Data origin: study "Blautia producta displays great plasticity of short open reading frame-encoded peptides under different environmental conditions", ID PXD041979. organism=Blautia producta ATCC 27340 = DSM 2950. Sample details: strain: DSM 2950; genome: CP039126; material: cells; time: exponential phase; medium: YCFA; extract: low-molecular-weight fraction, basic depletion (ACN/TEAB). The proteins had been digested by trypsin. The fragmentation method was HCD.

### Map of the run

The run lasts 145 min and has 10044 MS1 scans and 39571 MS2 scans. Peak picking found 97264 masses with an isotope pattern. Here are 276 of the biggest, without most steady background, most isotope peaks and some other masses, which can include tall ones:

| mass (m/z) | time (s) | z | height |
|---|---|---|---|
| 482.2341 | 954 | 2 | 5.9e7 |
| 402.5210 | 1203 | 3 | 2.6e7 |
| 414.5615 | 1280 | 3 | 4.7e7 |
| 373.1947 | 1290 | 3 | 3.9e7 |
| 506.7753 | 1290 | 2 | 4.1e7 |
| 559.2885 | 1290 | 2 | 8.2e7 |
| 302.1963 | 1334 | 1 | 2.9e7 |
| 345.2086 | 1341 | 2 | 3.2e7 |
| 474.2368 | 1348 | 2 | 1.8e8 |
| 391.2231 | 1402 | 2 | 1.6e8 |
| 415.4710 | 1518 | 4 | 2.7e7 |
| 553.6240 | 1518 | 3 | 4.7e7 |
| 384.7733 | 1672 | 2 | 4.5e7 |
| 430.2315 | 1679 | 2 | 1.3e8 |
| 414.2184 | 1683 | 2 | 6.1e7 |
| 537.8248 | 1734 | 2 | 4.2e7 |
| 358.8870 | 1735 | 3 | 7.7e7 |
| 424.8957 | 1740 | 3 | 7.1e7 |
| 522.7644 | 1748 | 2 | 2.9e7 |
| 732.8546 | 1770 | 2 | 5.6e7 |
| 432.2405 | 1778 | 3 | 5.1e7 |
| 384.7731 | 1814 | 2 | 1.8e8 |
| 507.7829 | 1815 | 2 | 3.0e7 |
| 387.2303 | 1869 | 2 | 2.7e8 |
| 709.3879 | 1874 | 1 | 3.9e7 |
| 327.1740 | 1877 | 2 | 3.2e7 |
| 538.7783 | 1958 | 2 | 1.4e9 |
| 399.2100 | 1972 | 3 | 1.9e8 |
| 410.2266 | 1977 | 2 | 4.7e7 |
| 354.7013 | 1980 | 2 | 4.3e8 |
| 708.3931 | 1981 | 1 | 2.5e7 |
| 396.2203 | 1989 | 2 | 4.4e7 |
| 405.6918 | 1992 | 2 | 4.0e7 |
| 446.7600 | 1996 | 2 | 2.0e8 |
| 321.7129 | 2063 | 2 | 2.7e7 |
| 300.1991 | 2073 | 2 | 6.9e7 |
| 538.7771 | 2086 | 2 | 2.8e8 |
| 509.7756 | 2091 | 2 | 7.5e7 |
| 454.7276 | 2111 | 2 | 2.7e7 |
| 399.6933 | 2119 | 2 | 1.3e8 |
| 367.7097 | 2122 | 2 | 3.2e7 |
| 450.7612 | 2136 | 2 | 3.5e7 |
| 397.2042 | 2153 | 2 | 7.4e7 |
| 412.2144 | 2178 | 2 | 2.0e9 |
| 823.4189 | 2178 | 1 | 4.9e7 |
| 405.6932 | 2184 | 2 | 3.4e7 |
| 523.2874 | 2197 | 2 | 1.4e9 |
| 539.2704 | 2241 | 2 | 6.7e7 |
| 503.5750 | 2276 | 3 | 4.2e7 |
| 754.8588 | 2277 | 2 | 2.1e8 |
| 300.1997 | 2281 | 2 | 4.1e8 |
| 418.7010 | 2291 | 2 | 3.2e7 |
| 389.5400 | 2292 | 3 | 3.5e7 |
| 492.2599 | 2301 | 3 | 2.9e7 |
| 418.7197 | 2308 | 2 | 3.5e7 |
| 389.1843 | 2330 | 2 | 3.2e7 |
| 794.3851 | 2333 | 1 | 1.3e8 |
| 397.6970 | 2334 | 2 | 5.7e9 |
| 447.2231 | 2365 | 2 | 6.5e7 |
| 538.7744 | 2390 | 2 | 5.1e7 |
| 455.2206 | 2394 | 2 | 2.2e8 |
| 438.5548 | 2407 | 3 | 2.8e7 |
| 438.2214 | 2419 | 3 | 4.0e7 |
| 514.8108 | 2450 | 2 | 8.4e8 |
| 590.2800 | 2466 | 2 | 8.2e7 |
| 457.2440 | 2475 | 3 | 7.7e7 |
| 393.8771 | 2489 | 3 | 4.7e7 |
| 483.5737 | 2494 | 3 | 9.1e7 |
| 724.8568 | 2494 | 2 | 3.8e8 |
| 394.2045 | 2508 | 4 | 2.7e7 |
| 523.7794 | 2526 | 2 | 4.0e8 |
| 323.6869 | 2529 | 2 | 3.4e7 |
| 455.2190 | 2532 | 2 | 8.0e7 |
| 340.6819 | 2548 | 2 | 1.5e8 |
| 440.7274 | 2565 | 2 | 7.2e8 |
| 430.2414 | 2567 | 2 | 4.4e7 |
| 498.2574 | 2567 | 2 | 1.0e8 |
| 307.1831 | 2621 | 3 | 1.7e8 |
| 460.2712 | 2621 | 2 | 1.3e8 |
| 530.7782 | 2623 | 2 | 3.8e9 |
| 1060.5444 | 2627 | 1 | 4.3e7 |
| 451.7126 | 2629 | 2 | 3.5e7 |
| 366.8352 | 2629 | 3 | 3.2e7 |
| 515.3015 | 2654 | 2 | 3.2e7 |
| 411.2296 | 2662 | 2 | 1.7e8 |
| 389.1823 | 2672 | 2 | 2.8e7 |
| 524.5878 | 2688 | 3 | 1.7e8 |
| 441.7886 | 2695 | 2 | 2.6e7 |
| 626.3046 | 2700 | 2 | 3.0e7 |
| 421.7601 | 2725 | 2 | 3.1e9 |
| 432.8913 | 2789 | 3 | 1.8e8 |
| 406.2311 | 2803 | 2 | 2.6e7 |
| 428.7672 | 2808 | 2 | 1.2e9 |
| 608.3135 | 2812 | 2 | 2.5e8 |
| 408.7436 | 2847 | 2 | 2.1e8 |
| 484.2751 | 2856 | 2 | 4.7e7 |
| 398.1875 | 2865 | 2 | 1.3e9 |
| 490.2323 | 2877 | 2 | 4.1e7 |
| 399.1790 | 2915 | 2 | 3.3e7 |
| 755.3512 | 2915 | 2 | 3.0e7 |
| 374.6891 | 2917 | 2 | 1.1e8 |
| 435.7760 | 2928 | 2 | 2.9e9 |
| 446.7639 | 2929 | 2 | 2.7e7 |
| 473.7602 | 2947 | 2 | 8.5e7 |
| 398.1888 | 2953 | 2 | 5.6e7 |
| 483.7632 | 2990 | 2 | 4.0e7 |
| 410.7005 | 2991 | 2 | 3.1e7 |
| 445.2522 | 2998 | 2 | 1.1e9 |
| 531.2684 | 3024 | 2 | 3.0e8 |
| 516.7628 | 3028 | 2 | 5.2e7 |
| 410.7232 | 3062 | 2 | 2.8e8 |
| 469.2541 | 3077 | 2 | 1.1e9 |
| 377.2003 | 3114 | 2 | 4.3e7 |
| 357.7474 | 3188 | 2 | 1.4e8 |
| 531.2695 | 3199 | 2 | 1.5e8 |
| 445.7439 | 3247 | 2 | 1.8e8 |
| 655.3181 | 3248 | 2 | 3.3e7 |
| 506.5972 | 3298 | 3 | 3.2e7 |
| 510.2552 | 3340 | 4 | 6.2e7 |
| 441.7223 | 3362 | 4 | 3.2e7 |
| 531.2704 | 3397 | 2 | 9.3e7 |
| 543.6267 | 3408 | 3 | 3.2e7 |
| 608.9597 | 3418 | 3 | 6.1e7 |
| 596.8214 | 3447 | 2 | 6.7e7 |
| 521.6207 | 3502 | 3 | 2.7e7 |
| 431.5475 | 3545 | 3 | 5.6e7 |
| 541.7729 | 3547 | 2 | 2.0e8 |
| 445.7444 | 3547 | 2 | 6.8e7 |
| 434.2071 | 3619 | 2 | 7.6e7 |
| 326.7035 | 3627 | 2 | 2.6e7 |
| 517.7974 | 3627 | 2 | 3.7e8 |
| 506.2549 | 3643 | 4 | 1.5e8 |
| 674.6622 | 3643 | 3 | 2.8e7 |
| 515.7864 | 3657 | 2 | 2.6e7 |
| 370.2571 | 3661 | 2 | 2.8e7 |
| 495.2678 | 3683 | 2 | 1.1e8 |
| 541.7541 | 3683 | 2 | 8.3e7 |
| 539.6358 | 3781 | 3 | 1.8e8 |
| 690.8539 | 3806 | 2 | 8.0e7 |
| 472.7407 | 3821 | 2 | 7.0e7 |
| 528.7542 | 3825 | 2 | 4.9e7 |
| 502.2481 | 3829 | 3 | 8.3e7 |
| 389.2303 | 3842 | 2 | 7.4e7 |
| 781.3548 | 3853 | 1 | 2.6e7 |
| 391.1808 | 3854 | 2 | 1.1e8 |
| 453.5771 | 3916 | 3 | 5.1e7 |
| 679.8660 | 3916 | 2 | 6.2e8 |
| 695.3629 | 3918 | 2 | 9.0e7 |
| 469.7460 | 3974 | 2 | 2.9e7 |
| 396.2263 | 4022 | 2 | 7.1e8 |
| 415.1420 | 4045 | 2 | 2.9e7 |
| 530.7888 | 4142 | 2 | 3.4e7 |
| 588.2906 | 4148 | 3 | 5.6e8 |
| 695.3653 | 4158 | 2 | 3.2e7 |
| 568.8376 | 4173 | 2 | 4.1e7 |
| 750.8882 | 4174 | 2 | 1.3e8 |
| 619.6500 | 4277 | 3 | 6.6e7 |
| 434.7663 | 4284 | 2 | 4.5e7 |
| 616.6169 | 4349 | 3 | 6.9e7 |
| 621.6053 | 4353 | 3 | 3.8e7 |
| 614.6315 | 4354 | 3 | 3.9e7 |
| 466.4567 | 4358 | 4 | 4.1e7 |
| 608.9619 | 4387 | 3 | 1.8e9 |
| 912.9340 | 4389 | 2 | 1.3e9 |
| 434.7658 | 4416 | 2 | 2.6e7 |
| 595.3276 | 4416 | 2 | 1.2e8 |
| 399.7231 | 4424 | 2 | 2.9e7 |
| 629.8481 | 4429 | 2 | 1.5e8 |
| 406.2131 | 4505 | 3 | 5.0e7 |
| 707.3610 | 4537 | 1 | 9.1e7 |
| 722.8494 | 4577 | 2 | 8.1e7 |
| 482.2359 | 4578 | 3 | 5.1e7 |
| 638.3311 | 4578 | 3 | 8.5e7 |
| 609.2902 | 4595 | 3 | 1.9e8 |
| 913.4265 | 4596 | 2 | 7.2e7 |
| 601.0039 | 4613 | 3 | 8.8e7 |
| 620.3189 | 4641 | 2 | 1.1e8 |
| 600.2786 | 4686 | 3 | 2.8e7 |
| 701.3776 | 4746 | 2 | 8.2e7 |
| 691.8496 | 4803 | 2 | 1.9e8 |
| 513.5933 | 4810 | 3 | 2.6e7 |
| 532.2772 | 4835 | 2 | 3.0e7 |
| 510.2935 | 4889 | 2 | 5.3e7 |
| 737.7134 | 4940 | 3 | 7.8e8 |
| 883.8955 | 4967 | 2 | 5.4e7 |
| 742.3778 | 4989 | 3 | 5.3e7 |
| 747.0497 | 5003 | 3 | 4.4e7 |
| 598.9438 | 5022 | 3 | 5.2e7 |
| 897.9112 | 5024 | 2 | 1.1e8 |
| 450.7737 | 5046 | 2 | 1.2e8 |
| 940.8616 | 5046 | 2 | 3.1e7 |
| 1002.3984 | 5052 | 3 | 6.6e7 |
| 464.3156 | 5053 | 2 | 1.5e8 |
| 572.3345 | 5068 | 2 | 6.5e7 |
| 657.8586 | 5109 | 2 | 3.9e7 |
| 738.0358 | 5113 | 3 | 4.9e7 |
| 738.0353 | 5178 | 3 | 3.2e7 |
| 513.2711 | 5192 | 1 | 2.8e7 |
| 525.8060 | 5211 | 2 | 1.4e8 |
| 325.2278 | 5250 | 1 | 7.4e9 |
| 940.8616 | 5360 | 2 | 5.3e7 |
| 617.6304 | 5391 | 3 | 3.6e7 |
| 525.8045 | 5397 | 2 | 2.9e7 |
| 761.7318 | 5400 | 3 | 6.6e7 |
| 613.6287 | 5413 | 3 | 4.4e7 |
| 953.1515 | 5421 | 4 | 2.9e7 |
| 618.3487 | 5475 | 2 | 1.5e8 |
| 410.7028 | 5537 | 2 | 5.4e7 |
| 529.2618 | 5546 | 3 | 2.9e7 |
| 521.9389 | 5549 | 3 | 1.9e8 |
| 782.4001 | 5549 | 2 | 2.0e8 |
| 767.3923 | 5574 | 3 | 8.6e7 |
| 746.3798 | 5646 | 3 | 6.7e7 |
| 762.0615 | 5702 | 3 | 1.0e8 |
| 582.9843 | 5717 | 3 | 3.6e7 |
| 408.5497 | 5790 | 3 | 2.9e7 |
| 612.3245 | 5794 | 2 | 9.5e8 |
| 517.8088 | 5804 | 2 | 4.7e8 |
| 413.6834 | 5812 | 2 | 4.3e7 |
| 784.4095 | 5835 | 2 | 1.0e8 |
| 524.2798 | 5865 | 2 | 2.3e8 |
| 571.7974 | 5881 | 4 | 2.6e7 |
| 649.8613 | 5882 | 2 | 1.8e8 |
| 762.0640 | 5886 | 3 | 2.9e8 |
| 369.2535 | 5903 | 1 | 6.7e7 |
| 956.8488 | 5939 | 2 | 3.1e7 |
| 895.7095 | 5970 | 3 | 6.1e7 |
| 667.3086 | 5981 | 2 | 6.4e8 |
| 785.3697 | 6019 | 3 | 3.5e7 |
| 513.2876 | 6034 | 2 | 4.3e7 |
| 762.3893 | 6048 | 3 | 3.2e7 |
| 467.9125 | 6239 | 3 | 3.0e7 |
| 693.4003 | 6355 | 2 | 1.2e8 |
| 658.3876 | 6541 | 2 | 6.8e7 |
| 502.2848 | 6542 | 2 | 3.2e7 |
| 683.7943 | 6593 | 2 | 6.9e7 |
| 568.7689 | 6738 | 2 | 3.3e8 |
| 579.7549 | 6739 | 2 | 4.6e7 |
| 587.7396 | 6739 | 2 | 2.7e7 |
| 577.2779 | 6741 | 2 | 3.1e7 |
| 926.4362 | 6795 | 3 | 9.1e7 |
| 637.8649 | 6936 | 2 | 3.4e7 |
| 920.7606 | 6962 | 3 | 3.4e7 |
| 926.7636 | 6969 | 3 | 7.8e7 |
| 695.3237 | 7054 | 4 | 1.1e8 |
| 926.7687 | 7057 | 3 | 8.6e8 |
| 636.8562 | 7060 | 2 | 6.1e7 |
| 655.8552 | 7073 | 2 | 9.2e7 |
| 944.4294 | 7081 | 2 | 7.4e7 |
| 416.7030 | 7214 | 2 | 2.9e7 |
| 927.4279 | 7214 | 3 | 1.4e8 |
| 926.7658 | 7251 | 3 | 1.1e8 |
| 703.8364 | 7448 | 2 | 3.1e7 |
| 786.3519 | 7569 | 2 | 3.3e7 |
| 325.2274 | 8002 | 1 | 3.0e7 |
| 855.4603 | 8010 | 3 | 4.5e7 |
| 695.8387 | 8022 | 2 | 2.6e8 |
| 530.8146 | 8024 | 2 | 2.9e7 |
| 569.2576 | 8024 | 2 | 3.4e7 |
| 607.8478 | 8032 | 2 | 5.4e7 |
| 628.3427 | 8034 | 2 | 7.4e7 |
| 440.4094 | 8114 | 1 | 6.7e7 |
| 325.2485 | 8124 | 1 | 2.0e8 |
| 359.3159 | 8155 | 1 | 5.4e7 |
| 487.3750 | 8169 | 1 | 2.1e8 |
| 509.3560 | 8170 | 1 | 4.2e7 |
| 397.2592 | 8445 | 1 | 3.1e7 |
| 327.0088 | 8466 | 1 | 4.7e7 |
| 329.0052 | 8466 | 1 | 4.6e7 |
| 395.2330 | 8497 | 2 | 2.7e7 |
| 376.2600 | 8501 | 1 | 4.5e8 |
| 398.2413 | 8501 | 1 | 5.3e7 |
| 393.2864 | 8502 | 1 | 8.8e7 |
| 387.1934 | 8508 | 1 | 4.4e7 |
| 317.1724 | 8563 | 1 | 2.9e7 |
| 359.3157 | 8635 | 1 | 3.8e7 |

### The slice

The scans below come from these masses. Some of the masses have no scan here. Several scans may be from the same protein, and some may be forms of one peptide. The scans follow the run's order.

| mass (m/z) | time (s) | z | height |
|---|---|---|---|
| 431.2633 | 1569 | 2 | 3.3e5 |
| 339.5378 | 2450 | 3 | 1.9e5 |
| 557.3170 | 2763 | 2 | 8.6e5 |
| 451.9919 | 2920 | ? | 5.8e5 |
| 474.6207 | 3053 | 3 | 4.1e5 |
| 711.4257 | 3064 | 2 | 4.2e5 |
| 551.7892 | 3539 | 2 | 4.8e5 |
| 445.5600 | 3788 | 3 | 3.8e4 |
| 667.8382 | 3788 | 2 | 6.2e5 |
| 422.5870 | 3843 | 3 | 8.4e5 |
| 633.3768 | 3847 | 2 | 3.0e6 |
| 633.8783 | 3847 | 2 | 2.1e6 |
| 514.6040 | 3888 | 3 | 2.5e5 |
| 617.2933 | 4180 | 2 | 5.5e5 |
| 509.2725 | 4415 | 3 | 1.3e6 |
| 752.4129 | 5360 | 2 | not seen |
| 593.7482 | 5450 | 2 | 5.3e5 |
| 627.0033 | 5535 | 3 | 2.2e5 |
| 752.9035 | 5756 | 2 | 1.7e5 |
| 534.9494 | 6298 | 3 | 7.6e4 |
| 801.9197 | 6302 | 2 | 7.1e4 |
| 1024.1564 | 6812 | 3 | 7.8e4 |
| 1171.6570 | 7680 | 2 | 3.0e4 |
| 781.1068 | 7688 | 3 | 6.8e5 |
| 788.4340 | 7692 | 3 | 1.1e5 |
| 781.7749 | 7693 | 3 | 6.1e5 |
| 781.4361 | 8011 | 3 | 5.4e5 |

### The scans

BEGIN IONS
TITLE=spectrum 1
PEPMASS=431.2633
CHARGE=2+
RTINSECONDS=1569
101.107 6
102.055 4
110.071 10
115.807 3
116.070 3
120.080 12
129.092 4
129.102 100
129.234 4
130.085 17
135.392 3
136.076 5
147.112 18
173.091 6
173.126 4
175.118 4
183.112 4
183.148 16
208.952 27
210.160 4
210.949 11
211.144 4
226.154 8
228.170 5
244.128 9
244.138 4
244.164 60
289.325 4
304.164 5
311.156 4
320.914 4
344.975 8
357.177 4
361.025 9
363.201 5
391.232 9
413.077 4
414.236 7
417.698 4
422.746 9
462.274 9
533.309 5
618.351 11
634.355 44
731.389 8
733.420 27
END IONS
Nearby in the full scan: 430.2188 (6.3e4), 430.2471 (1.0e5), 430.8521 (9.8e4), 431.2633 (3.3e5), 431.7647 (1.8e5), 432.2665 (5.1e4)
Peak labels:
a1 101.107
immonium F 120.080
y1-18 129.102
y1-17 130.085
y1 147.112
internal-TA 173.091
b2-18 210.160
b2-17 211.144
y2-18 226.154
b2 228.170
internal-TAA 244.128
y2 244.164
y3 391.232
precursor-17^2+ 422.746
y4 462.274
y5 533.309
b6 618.351
y6 634.355
y7 733.420
Candidate: KVTAAFPK
Conf.: very high, 99%
Competing matches: -

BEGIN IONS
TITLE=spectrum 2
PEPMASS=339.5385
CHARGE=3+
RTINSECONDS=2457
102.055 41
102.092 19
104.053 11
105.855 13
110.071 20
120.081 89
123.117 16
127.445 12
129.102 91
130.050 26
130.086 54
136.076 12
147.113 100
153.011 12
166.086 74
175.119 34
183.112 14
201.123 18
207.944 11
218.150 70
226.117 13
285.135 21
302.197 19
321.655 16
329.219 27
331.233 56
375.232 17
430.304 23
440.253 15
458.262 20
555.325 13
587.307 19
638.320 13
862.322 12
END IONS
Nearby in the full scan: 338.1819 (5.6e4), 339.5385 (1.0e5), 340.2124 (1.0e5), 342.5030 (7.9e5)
Peak labels:
immonium E 102.055
y1-18 129.102
y1-17 130.086
y1 147.113
y2-17 201.123
y2 218.150
b3 329.219
y3 331.233
y4 430.304
b4-18 440.253
b4 458.262
b5 587.307
Candidate: KSLEEVLAK
Conf.: very high, 99%
Competing matches: -

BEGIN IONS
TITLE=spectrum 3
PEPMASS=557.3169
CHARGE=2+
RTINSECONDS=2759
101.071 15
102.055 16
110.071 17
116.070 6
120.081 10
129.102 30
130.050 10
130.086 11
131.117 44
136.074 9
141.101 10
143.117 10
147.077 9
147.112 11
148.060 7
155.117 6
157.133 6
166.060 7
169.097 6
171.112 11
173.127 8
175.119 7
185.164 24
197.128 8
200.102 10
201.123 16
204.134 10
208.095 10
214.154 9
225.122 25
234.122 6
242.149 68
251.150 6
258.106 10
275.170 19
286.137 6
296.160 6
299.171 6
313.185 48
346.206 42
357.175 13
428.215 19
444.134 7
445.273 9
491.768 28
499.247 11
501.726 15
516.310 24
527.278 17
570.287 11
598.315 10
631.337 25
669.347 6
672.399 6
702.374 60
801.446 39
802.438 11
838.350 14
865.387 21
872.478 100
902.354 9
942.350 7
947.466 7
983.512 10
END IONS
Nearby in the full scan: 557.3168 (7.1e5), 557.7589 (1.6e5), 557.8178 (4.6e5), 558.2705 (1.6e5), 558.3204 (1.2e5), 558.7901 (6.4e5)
Peak labels:
immonium Q 101.071
y1-18 129.102
y1-17 130.086
internal-AV-28 143.117
y1 147.112
internal-AV 171.112
internal-QA 200.102
y2 204.134
a2 214.154
b2-17 225.122
b2 242.149
internal-ADA 258.106
y3 275.170
internal-VAD 286.137
b3-17 296.160
internal-QAV 299.171
b3 313.185
y4 346.206
internal-AVAD 357.175
y5 445.273
y11-18^2+ 491.768
y6 516.310
b6 598.315
y7 631.337
b7 669.347
y8 702.374
y9 801.446
y10 872.478
y11-17 983.512
Candidate: IQAVADAVAAGK
Conf.: very high, 99%
Competing matches: -

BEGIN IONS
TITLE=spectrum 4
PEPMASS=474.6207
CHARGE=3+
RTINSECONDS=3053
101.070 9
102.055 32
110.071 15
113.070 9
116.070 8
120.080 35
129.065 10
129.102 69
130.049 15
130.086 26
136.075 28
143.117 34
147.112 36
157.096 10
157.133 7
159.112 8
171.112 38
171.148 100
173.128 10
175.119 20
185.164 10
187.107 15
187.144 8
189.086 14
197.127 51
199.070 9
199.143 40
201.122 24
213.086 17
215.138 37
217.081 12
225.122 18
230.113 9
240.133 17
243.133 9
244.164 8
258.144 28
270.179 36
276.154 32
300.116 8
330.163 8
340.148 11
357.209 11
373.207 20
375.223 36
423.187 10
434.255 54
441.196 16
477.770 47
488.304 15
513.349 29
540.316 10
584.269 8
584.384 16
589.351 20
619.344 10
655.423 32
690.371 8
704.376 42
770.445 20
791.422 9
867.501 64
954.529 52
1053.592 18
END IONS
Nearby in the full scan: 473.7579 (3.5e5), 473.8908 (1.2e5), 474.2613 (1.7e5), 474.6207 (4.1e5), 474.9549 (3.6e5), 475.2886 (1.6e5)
Peak labels:
a2 171.148
y1 175.119
b2 199.143
internal-AAP 240.133
b3 270.179
internal-SPD 300.116
internal-AVVS 357.209
y8^2+ 434.255
y9^2+ 477.770
y4 513.349
y5 584.384
y6 655.423
y7 770.445
y8 867.501
y9 954.529
y10 1053.592
Candidate: VVAVVSPDAAPIKR
Conf.: very high, 99%
Competing matches: -

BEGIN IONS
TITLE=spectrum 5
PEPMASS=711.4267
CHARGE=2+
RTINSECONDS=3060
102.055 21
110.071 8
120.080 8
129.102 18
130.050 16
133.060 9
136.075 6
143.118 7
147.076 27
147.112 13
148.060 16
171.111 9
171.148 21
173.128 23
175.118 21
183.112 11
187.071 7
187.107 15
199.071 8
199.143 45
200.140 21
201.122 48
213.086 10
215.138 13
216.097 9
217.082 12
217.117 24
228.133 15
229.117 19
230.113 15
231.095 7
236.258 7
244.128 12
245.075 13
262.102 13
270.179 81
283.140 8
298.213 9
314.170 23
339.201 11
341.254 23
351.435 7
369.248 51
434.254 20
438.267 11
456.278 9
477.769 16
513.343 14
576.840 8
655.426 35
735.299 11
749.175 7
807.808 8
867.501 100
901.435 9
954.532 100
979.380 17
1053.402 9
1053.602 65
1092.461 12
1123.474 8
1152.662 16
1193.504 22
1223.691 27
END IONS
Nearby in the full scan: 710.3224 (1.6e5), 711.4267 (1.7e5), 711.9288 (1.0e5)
The same neutral mass as scan 4, at another charge and at about the same time. Shared peaks include scan 4's y1, y4, y6, y8, y8^2+, y9, y9^2+ and y10.
Peak labels:
internal-VA-28 143.118
internal-VA 171.111
a2 171.148
y1 175.118
internal-DA 187.071
internal-VS 187.107
b2 199.143
internal-PD 213.086
b3 270.179
a4 341.254
b4 369.248
y8^2+ 434.254
y9^2+ 477.769
y4 513.343
y11^2+ 576.840
y6 655.426
y8 867.501
y9 954.532
y10 1053.602
y11 1152.662
y12 1223.691
Candidate: VVAVVSPDAAPIKR
Conf.: very high, 99%
Competing matches: -

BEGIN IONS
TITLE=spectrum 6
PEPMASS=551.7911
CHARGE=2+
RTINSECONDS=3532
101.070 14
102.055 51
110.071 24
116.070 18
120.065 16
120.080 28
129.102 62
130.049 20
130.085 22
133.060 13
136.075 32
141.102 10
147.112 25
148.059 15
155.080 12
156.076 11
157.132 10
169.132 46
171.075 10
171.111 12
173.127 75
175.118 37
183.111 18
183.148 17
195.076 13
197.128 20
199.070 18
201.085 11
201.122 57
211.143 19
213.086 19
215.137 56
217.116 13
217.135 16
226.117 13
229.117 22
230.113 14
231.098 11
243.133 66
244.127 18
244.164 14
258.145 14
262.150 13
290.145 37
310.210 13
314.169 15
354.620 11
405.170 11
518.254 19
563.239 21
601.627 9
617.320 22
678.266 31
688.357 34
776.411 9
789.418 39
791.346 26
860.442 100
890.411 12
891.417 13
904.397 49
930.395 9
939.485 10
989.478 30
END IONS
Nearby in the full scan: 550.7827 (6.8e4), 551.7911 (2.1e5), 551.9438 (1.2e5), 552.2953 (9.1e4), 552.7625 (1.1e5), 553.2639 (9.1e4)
Peak labels:
immonium E 102.055
y1 175.118
a2 215.137
internal-ATA-18 226.117
b2 243.133
internal-ATA 244.127
y2 290.145
b3 314.169
y3 405.170
y4 518.254
y5 617.320
y6 688.357
y8 860.442
y9 989.478
Candidate: IEATAVLDDR
Conf.: very high, 99%
Competing matches: -

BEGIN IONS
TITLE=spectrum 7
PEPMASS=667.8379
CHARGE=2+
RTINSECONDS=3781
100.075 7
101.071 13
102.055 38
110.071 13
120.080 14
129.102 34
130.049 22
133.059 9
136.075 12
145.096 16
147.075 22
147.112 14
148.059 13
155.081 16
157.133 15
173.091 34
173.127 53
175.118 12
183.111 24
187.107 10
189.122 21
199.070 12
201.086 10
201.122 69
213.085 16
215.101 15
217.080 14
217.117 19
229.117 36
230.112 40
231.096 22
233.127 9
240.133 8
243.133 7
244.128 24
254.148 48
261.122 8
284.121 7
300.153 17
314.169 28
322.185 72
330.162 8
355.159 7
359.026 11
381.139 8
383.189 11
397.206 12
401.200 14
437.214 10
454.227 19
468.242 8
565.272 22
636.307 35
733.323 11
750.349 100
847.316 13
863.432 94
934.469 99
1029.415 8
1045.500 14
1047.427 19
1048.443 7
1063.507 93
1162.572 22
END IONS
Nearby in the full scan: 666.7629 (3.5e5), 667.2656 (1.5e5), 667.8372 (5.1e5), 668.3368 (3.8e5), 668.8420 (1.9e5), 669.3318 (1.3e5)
Peak labels:
immonium Q 101.071
immonium E 102.055
immonium F 120.080
a2 145.096
b2-18 155.081
b2 173.091
internal-TV-28 173.127
y1 175.118
internal-TV-18 183.111
internal-EA 201.086
internal-TV 201.122
internal-VE 229.117
b3-18 254.148
internal-VEA 300.153
internal-EAL 314.169
y2 322.185
internal-TVE 330.162
b4-18 383.189
b4 401.200
y3 437.214
b5-18 454.227
y4 565.272
y5 636.307
y6-17 733.323
y6 750.349
y7 863.432
y8 934.469
y9-18 1045.500
y9 1063.507
y10 1162.572
Candidate: ATVEALNAQDFR
Conf.: very high, 99%
Competing matches: -

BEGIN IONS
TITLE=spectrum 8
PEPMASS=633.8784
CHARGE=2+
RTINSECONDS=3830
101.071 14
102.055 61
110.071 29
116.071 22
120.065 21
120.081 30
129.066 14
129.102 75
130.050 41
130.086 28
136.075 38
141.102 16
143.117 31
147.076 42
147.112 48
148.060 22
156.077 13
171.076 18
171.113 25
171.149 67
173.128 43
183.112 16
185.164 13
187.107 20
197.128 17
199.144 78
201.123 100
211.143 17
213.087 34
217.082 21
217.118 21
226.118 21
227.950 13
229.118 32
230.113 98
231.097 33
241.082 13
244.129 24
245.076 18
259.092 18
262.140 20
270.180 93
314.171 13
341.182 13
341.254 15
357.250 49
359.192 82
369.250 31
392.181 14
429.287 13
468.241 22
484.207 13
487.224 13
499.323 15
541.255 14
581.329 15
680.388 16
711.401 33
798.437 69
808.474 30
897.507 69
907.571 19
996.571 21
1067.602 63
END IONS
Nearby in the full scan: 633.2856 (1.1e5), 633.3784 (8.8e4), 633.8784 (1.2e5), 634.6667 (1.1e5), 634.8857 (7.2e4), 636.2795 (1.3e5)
Peak labels:
y1-18 129.102
y1-17 130.086
y1 147.112
a2 171.149
b2 199.144
b3 270.180
a4 341.254
y3 357.250
b4 369.250
y5 499.323
y7 711.401
y8 798.437
y9 897.507
y10 996.571
y11 1067.602
Candidate: VVAVVSPDAAPIK selected as M+1
Conf.: very high, 99%
Competing matches: -

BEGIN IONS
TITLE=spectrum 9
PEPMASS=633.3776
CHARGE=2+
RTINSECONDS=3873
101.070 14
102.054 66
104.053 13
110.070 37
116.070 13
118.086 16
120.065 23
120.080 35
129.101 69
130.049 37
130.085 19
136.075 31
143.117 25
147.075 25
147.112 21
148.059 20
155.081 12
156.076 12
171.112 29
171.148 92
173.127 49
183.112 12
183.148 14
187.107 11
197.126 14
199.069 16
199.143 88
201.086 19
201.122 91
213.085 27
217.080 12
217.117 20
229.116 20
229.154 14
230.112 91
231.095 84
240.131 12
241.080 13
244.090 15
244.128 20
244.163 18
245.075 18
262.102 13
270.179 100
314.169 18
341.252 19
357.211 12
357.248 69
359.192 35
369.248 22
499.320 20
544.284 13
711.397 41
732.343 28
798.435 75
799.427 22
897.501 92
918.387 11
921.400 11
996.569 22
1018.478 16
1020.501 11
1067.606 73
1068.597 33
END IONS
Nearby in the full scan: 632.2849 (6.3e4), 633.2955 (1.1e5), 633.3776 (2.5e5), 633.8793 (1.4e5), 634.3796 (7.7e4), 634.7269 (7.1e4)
Against scan 5, this peptide measures about 156.10 Da lighter. The peaks in common include that scan's b2, b3 and b4. Shifted by that mass: that scan's y4 to 357.248 (y3 here), y6 to 499.320 (y5 here), y8 to 711.397 (y7 here), y9 to 798.435 (y8 here), y10 to 897.501 (y9 here).
Peak labels:
y1-18 129.101
y1-17 130.085
y1 147.112
a2 171.148
b2 199.143
internal-AAP 240.131
b3 270.179
a4 341.252
internal-AVVS 357.211
y3 357.248
b4 369.248
y5 499.320
y7 711.397
y8 798.435
y9 897.501
y10 996.569
y11 1067.606
Candidate: VVAVVSPDAAPIK
Conf.: very high, 99%
Competing matches: -

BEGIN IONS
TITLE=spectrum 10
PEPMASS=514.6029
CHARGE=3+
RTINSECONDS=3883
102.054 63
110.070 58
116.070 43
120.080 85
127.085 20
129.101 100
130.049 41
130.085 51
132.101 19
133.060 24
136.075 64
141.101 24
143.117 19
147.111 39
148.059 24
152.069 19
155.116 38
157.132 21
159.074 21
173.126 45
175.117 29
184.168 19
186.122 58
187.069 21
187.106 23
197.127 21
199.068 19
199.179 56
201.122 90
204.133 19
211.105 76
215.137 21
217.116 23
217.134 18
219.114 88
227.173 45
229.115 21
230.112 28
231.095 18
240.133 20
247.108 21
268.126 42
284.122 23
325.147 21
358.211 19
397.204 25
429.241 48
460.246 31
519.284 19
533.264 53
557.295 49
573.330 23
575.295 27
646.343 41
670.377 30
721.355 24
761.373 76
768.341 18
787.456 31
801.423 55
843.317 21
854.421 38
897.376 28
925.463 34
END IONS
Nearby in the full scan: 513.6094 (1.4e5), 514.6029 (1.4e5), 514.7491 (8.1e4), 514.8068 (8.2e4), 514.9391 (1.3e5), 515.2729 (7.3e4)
Peak labels:
immonium H 110.070
y1-18 129.101
y1-17 130.085
y1 147.111
y2-18 186.122
y2-17 187.106
y2 204.133
a2 219.114
b2 247.108
y8 854.421
y9 925.463
Candidate: M[Oxidation]VIGTVAGDLHDIGK
Conf.: high, 90%
Competing matches: -

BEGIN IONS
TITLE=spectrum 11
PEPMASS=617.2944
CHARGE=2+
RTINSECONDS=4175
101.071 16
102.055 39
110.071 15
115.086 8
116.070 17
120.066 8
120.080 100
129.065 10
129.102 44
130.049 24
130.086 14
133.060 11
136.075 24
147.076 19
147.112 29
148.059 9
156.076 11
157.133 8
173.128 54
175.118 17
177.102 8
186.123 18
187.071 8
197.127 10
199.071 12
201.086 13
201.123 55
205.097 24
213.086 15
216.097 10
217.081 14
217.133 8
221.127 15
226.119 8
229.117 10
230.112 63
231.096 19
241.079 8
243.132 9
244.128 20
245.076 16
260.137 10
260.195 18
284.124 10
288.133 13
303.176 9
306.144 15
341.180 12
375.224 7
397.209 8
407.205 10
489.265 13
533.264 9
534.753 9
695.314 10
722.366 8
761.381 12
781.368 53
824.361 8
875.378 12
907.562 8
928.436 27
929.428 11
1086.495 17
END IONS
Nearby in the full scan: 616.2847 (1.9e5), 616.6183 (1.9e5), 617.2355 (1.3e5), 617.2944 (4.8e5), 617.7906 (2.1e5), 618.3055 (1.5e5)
Peak labels:
immonium E 102.055
immonium F 120.080
y1-18 129.102
y1-17 130.086
immonium Y 136.075
y1 147.112
a2 177.102
b2 205.097
y2 260.195
b3-18 288.133
b3 306.144
y3 375.224
y4 489.265
y9-18^2+ 534.753
y6 781.368
y7 928.436
y9 1086.495
Candidate: FGTFYENDLK
Conf.: very high, 99%
Competing matches: -

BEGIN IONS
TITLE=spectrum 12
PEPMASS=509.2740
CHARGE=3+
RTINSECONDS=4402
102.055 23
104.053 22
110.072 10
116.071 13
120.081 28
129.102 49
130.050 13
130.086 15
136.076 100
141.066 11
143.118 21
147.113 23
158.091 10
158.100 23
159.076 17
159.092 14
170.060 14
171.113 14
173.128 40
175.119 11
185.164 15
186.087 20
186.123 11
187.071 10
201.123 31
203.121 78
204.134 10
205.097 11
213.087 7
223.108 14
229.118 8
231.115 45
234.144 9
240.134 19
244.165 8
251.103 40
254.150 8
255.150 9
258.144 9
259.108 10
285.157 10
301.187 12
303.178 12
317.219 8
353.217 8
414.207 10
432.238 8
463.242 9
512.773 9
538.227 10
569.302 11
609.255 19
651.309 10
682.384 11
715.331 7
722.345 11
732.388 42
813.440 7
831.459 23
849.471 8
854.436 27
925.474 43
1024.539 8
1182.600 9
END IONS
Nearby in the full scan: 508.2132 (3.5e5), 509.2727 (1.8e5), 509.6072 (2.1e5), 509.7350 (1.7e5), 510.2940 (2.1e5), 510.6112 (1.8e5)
Against scan 10, the neutral mass is about 15.99 Da lighter. Recurring here: that scan's y1, y2, y8 and y9. Shifted by that mass: that scan's b2 to 231.115.
Peak labels:
immonium M 104.053
immonium H 110.072
y1-18 129.102
y1-17 130.086
y1 147.113
y2-18 186.123
a2 203.121
y2 204.134
b2 231.115
internal-GTV-18 240.134
internal-GTV 258.144
y5^2+ 285.157
y3 317.219
y4 432.238
y9^2+ 463.242
y10^2+ 512.773
y5 569.302
y6 682.384
y8 854.436
y9 925.474
y10 1024.539
y12 1182.600
Candidate: MVIGTVAGDLHDIGK
Conf.: very high, 99%
Competing matches: -

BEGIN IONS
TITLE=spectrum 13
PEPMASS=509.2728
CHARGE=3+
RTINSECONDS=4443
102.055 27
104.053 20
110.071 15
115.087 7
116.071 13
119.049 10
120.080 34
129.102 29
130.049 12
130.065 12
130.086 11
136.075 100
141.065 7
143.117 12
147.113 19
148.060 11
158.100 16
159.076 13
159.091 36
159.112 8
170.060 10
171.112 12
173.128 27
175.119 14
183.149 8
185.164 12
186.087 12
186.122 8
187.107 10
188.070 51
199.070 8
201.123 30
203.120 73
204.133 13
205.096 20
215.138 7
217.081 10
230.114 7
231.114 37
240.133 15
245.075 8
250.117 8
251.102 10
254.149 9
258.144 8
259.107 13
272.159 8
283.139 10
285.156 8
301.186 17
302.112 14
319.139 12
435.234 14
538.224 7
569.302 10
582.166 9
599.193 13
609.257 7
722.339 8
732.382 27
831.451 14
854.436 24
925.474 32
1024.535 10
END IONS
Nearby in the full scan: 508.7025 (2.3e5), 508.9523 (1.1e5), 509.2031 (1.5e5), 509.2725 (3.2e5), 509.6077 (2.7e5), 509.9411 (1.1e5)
The same precursor as scan 12. Recurring here: scan 12's b2, y1, y2, y5, y5^2+, y8, y9 and y10.
Peak labels:
immonium M 104.053
immonium H 110.071
y1-18 129.102
y1-17 130.086
y1 147.113
y3^2+ 159.112
y2-18 186.122
y2-17 187.107
a2 203.120
y2 204.133
b2 231.114
internal-GTV-18 240.133
internal-IGT-18 254.149
internal-GTV 258.144
internal-IGT 272.159
y5^2+ 285.156
y5 569.302
y8 854.436
y9 925.474
y10 1024.535
Candidate: MVIGTVAGDLHDIGK
Conf.: very high, 99%
Competing matches: -

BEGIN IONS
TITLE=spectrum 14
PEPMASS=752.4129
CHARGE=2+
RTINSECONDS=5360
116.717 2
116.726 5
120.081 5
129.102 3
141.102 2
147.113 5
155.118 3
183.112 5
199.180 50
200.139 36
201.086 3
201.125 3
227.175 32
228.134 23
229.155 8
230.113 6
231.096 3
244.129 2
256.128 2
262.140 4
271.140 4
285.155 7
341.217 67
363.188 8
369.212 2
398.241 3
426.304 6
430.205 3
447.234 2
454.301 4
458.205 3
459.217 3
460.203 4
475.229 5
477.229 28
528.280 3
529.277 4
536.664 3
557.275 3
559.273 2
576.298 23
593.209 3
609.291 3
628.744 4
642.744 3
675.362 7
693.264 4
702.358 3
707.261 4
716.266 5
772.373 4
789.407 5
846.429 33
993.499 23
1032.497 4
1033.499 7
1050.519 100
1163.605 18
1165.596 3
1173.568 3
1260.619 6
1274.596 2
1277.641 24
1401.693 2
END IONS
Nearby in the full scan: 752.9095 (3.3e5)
Peak labels:
immonium F 120.081
y1-18 129.102
y1 147.113
a2 199.180
internal-IN-28 200.139
b2 227.175
internal-IN 228.134
y2-18 244.129
y2 262.140
internal-GNV 271.140
internal-NIG 285.155
b3 341.217
y3 363.188
internal-INIG 398.241
a4 426.304
b4 454.301
y4-18 459.217
y4-17 460.203
y4 477.229
y5-17 559.273
y5 576.298
y6 675.362
y7 789.407
y8 846.429
y9 993.499
y10-17 1033.499
y10 1050.519
y11 1163.605
y12-17 1260.619
y12 1277.641
Candidate: LINIGFGNVVNTDK
Conf.: very high, 99%
Competing matches: -

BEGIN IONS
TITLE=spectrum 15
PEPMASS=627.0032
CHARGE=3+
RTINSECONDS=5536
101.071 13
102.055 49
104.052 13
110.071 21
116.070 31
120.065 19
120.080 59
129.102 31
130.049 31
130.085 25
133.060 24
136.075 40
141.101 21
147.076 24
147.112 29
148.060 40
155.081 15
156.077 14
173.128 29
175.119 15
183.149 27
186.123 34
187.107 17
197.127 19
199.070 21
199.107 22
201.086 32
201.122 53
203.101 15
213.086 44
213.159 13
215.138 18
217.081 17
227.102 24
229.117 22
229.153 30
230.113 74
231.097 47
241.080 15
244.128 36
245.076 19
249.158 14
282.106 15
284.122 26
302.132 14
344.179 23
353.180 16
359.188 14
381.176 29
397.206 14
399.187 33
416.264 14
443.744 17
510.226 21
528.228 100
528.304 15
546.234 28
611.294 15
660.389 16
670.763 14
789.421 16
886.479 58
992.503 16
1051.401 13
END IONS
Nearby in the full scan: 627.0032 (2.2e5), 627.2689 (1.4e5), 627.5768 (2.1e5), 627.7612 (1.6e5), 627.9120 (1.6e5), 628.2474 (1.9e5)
Peak labels:
immonium E 102.055
immonium M 104.052
immonium F 120.080
y1 175.119
y4 416.264
y8^2+ 443.744
y6 660.389
y7 789.421
y8 886.479
b8 992.503
Candidate: FKNNEIFVPEMLVAAR selected as M+1
Conf.: moderate, 65%
Competing matches: -

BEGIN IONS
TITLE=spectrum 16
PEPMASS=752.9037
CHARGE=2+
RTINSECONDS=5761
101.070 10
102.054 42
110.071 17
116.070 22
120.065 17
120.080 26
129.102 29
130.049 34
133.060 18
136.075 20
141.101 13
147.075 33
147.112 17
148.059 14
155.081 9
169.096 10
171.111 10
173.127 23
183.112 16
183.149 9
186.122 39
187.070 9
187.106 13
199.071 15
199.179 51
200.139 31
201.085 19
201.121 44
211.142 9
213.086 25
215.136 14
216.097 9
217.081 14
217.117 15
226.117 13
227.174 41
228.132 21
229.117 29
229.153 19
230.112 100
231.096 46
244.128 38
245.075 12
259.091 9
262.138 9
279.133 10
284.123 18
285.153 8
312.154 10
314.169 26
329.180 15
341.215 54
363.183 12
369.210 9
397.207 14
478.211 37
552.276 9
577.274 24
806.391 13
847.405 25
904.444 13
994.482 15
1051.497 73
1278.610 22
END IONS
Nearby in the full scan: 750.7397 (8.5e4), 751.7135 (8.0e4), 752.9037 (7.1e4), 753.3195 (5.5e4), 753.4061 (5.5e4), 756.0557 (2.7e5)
Against scan 14, the neutral mass is about 0.98 Da heavier. Shared peaks include that scan's b2, b3, y1, y2 and y3. Shifted by that mass: that scan's y4 to 478.211, y5 to 577.274, y8 to 847.405, y9 to 994.482, y10 to 1051.497.
Peak labels:
immonium F 120.080
y1-18 129.102
y1 147.112
a2 199.179
b2 227.174
y2-18 244.128
y2 262.138
internal-NIG 285.153
internal-VVN[Deamidated] 314.169
b3 341.215
y3 363.183
y4 478.211
y5 577.274
y8 847.405
y9 994.482
y10 1051.497
y12 1278.610
Candidate: LINIGFGNVVN[Deamidated]TDK
Conf.: very high, 99%
Competing matches: -

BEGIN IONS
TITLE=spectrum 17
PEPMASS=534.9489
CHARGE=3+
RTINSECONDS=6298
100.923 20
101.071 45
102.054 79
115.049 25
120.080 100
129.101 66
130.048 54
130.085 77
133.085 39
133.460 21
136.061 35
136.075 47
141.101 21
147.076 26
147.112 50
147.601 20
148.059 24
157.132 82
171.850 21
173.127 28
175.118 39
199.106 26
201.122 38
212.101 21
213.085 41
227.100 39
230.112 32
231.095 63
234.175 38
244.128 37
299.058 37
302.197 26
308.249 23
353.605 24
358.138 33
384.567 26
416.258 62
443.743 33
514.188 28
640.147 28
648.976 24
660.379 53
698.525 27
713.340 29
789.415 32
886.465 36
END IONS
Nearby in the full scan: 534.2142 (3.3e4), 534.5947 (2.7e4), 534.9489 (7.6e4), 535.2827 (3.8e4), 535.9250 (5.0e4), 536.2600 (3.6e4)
Peak labels:
immonium E 102.054
immonium F 120.080
y1 175.118
b3 358.138
y4 416.258
y8^2+ 443.743
y6 660.379
y7 789.415
y8 886.465
Candidate: NNEIFVPEMLVAAR
Conf.: high, 90%
Competing matches: -

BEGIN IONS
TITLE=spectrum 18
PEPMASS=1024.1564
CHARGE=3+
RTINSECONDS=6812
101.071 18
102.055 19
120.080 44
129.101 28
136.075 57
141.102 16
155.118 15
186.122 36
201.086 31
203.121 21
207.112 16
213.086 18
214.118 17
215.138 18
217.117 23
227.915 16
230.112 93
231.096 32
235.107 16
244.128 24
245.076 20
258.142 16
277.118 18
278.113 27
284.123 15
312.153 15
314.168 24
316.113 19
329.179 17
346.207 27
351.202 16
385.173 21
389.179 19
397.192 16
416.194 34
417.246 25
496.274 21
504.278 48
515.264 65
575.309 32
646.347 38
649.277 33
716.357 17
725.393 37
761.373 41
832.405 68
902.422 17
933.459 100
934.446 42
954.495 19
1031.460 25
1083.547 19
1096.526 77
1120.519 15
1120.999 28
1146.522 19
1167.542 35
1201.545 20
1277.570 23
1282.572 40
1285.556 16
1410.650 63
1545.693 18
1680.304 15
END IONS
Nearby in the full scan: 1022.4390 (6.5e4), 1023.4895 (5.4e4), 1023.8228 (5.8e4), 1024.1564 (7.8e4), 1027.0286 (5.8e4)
Peak labels:
immonium Q 101.071
immonium E 102.055
immonium F 120.080
y1-18 129.101
immonium Y 136.075
a2 203.121
internal-AY-28 207.112
internal-VGG 214.118
internal-IT 215.138
internal-TQ 230.112
internal-AY 235.107
y5-17^2+ 244.128
internal-DE 245.076
y2-17 258.142
internal-EF 277.118
internal-ADE 316.113
y3-17 329.179
y3 346.207
y4 417.246
y5 504.278
b6 515.264
y6 575.309
y7 646.347
internal-PITQEF 716.357
b8 725.393
y8 761.373
y9 832.405
y10 933.459
b10 954.495
b11 1083.547
y11 1096.526
y12 1167.542
y25^2+ 1277.570
y13 1282.572
y15 1410.650
b15 1545.693
Candidate: VMVGGAPITQEFADEIGADAYTADAASAAQK selected as M+2
Conf.: very high, 99%
Competing matches: -

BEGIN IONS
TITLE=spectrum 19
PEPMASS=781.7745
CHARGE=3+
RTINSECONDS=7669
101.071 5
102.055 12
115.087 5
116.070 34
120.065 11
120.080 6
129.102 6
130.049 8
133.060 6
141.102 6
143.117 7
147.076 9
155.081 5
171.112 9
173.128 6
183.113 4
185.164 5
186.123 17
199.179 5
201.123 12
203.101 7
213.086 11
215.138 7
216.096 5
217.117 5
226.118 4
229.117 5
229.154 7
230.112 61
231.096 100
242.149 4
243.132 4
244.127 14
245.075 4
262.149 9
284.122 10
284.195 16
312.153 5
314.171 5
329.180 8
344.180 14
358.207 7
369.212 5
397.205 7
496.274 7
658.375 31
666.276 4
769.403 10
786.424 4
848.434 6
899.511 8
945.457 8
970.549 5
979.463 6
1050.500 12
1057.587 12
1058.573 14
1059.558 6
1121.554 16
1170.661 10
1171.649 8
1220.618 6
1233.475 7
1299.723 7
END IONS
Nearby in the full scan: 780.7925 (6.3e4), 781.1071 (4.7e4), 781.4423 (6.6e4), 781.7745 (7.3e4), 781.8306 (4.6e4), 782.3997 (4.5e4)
Peak labels:
immonium Q 101.071
immonium E 102.055
y1-18 129.102
a2 143.117
b2 171.112
y2-17 201.123
b3 284.195
internal-ITN 329.180
internal-ETI 344.180
y6 658.375
y7-17 769.403
y7 786.424
y8 899.511
b9 945.457
y9 970.549
y10 1057.587
b10 1058.573
y11 1170.661
b11 1171.649
Candidate: AVLITNSDMLILSALQPETIAK selected as M+2
Conf.: high, 90%
Competing matches: -

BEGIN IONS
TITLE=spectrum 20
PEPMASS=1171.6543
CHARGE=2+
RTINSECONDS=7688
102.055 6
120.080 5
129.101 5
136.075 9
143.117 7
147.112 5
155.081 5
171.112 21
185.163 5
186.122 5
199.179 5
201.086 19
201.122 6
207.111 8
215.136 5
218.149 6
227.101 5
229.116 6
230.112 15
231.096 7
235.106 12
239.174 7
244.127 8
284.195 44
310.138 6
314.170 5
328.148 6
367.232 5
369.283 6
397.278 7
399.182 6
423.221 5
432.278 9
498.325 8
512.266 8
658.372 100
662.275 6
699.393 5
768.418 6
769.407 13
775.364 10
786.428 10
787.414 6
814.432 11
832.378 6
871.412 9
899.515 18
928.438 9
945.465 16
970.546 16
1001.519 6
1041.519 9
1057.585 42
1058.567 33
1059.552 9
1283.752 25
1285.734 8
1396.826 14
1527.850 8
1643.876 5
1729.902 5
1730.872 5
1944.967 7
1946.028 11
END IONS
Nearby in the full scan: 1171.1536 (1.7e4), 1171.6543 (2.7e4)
Peak labels:
immonium E 102.055
y1-18 129.101
a2 143.117
y1 147.112
b2 171.112
y2-17 201.122
internal-IT 215.136
y2 218.149
internal-PE 227.101
internal-ET 231.096
b3 284.195
internal-PET-18 310.138
internal-PET 328.148
a4 369.283
b4 397.278
y4 432.278
b5 498.325
internal-PETIA 512.266
y6 658.372
b7 699.393
y7-18 768.418
y7-17 769.407
y7 786.428
b8 814.432
y8 899.515
b9-17 928.438
b9 945.465
y9 970.546
b10-17 1041.519
y10 1057.585
y12 1283.752
y13 1396.826
Candidate: AVLITNSDMLILSALQPETIAK selected as M+1
Conf.: very high, 99%
Competing matches: -

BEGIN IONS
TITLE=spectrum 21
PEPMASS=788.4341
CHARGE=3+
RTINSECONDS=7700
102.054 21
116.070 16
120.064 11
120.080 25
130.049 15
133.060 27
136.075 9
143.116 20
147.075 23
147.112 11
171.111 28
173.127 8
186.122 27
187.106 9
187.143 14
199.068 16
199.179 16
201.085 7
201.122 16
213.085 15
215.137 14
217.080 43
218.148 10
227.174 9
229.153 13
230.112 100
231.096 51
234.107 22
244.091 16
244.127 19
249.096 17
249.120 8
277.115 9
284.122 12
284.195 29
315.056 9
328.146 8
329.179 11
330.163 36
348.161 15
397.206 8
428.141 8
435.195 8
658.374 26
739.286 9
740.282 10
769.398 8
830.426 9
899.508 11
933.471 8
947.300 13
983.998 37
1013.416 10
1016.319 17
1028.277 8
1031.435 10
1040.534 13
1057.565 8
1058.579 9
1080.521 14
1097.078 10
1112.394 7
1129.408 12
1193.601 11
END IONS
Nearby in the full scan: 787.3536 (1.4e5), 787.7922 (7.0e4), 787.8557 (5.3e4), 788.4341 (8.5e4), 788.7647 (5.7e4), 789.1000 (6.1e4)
Peak labels:
immonium E 102.054
a2 143.116
y1 147.112
b2 171.111
y2-17 201.122
y2 218.148
b3 284.195
internal-PET 328.146
internal-ITN 329.179
y6 658.374
y7-17 769.398
y8 899.508
y17^2+ 933.471
y18^2+ 983.998
y19^2+ 1040.534
y10 1057.565
b10 1080.521
y20^2+ 1097.078
b11 1193.601
Candidate: AVLITNSDMLILSALQPETIAK + a sodium ion in place of a proton (+21.982 Da) (site open)
Conf.: low, 40%
Competing matches: -

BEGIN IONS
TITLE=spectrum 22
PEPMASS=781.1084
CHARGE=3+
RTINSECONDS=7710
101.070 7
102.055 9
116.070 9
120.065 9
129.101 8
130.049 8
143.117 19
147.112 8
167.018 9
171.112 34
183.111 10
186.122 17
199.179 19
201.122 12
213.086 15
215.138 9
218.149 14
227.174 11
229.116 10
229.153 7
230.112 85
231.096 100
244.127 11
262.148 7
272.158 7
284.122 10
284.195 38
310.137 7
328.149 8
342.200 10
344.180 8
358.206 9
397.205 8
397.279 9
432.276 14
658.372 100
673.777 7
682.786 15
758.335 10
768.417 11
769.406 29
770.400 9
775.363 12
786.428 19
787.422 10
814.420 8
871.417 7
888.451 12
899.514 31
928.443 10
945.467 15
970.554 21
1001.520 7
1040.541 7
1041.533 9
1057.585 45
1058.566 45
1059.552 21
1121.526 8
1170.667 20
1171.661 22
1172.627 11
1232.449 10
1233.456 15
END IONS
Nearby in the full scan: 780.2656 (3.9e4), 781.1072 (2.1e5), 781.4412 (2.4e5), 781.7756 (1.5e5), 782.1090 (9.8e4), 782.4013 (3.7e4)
Peak labels:
immonium Q 101.070
immonium E 102.055
y1-18 129.101
a2 143.117
y1 147.112
b2 171.112
internal-LI-28 199.179
y2-17 201.122
internal-ET-18 213.086
internal-IT 215.138
y2 218.149
internal-LI 227.174
internal-ET 231.096
y5-18^2+ 272.158
b3 284.195
internal-PET-18 310.137
internal-PET 328.149
internal-ETI 344.180
b4 397.279
y4 432.276
y6 658.372
y7-18 768.417
y7-17 769.406
y7 786.428
b8 814.420
y8 899.514
b9-17 928.443
b9 945.467
y9 970.554
b10-18 1040.541
b10-17 1041.533
y10 1057.585
y11 1170.667
y11 iso1 1171.661
Candidate: AVLITNSDMLILSALQPETIAK
Conf.: very high, 99%
Competing matches: -

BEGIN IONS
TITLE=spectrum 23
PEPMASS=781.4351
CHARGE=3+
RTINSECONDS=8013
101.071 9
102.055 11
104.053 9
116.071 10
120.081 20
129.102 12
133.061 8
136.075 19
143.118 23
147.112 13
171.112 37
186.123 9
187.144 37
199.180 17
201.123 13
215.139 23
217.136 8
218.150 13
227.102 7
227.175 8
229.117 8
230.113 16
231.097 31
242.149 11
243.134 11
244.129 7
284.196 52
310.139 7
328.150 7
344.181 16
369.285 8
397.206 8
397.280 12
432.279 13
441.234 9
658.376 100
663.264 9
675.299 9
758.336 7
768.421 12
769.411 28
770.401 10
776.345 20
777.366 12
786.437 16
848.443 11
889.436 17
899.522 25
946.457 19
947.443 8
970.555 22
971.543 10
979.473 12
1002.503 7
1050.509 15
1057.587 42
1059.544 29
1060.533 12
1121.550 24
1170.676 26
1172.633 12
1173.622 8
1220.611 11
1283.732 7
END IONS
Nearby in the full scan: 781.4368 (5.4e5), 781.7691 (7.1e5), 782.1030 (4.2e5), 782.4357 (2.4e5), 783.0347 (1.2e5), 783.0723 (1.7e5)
Relative to scan 22, this peptide measures about 0.98 Da heavier. Shared peaks include that scan's y2, y4, y6, y7, y8, y9, y10 and y11. Moved by the same mass: that scan's b9 to 946.457.
Peak labels:
immonium Q 101.071
immonium E 102.055
immonium M 104.053
y1-18 129.102
a2 143.118
y1 147.112
b2 171.112
internal-IT-28 187.144
internal-LI-28 199.180
y2-17 201.123
internal-IT 215.139
y2 218.150
internal-PE 227.102
internal-LI 227.175
internal-ET 231.097
internal-LQ 242.149
b3 284.196
internal-PET-18 310.139
internal-PET 328.150
internal-ETI 344.181
a4 369.285
b4 397.280
y4 432.279
internal-PETI 441.234
y6 658.376
y7-18 768.421
y7-17 769.411
y7 786.437
y8 899.522
b9 946.457
y9 970.555
y10 1057.587
b10 1059.544
y11 1170.676
b11 1172.633
y12 1283.732
Candidate: AVLITN[Deamidated]SDMLILSALQPETIAK
Conf.: high, 90%
Competing matches: -

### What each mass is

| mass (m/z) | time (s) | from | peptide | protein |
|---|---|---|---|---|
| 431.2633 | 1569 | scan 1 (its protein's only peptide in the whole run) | KVTAAFPK | Stage 0 sporulation protein A homolog (A0ABX6J9R7) (rests on one peptide) |
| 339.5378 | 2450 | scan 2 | KSLEEVLAK | rpoA |
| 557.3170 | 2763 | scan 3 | IQAVADAVAAGK | Cobalamin-binding protein (A0ABX6J9H0) |
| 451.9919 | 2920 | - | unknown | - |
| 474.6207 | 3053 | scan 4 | VVAVVSPDAAPIKR | Putative regulatory protein GXM18_04135 (A0ABX6J3T6) |
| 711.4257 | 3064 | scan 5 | VVAVVSPDAAPIKR | Putative regulatory protein GXM18_04135 (A0ABX6J3T6) |
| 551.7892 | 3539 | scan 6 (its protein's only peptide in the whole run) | IEATAVLDDR | NimC/NimA family protein (A0ABX6J4E4) (rests on one peptide) |
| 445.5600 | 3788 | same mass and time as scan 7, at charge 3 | ATVEALNAQDFR | Cobalamin-binding protein (A0ABX6J9H0) |
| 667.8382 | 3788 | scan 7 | ATVEALNAQDFR | Cobalamin-binding protein (A0ABX6J9H0) |
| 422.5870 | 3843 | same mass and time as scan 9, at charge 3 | VVAVVSPDAAPIK | Putative regulatory protein GXM18_04135 (A0ABX6J3T6) |
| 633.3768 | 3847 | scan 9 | VVAVVSPDAAPIK | Putative regulatory protein GXM18_04135 (A0ABX6J3T6) |
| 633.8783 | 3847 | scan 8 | VVAVVSPDAAPIK selected as M+1 | Putative regulatory protein GXM18_04135 (A0ABX6J3T6) |
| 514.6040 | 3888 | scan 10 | M[Oxidation]VIGTVAGDLHDIGK | Cobalamin-binding protein (A0ABX6J9H0) |
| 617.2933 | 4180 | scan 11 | FGTFYENDLK | Putative regulatory protein GXM18_04135 (A0ABX6J3T6) |
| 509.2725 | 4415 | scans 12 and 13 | MVIGTVAGDLHDIGK | Cobalamin-binding protein (A0ABX6J9H0) |
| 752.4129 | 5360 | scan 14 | LINIGFGNVVNTDK | Putative regulatory protein GXM18_04135 (A0ABX6J3T6) |
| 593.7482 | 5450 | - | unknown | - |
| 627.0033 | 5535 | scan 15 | FKNNEIFVPEMLVAAR selected as M+1 (uncertain) | Cobalamin-binding protein (A0ABX6J9H0), if the peptide is right |
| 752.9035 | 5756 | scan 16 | LINIGFGNVVN[Deamidated]TDK | Putative regulatory protein GXM18_04135 (A0ABX6J3T6) |
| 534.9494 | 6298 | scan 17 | NNEIFVPEMLVAAR | Cobalamin-binding protein (A0ABX6J9H0) |
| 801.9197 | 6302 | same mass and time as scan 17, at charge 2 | NNEIFVPEMLVAAR | Cobalamin-binding protein (A0ABX6J9H0) |
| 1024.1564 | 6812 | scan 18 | VMVGGAPITQEFADEIGADAYTADAASAAQK selected as M+2 | Cobalamin-binding protein (A0ABX6J9H0) |
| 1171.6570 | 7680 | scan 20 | AVLITNSDMLILSALQPETIAK selected as M+1 | Putative regulatory protein GXM18_04135 (A0ABX6J3T6) |
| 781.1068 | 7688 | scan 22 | AVLITNSDMLILSALQPETIAK | Putative regulatory protein GXM18_04135 (A0ABX6J3T6) |
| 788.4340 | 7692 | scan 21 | AVLITNSDMLILSALQPETIAK plus a sodium ion in place of a proton (+21.982 Da), site not determined (only a guess) | Putative regulatory protein GXM18_04135 (A0ABX6J3T6), if the peptide is right |
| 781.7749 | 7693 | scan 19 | AVLITNSDMLILSALQPETIAK selected as M+2 | Putative regulatory protein GXM18_04135 (A0ABX6J3T6) |
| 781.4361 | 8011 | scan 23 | AVLITN[Deamidated]SDMLILSALQPETIAK | Putative regulatory protein GXM18_04135 (A0ABX6J3T6) |

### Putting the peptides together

- Scans 3, 7, 10, 12, 13, 17 and 18: 5 peptides of Cobalamin-binding protein (GXM18_15445, A0ABX6J9H0). These scans cover residues 4-15, 53-66, 90-104, 158-169 and 174-204 of its 210 residues. Scan 15 may belong here too.
- Scans 4, 5, 8, 9, 11, 14, 16, 19, 20, 22 and 23: 5 peptides of Putative regulatory protein GXM18_04135 (GXM18_04135, A0ABX6J3T6). These scans cover residues 4-31, 53-74 and 76-85 of its 90 residues. Scan 21 may belong here too.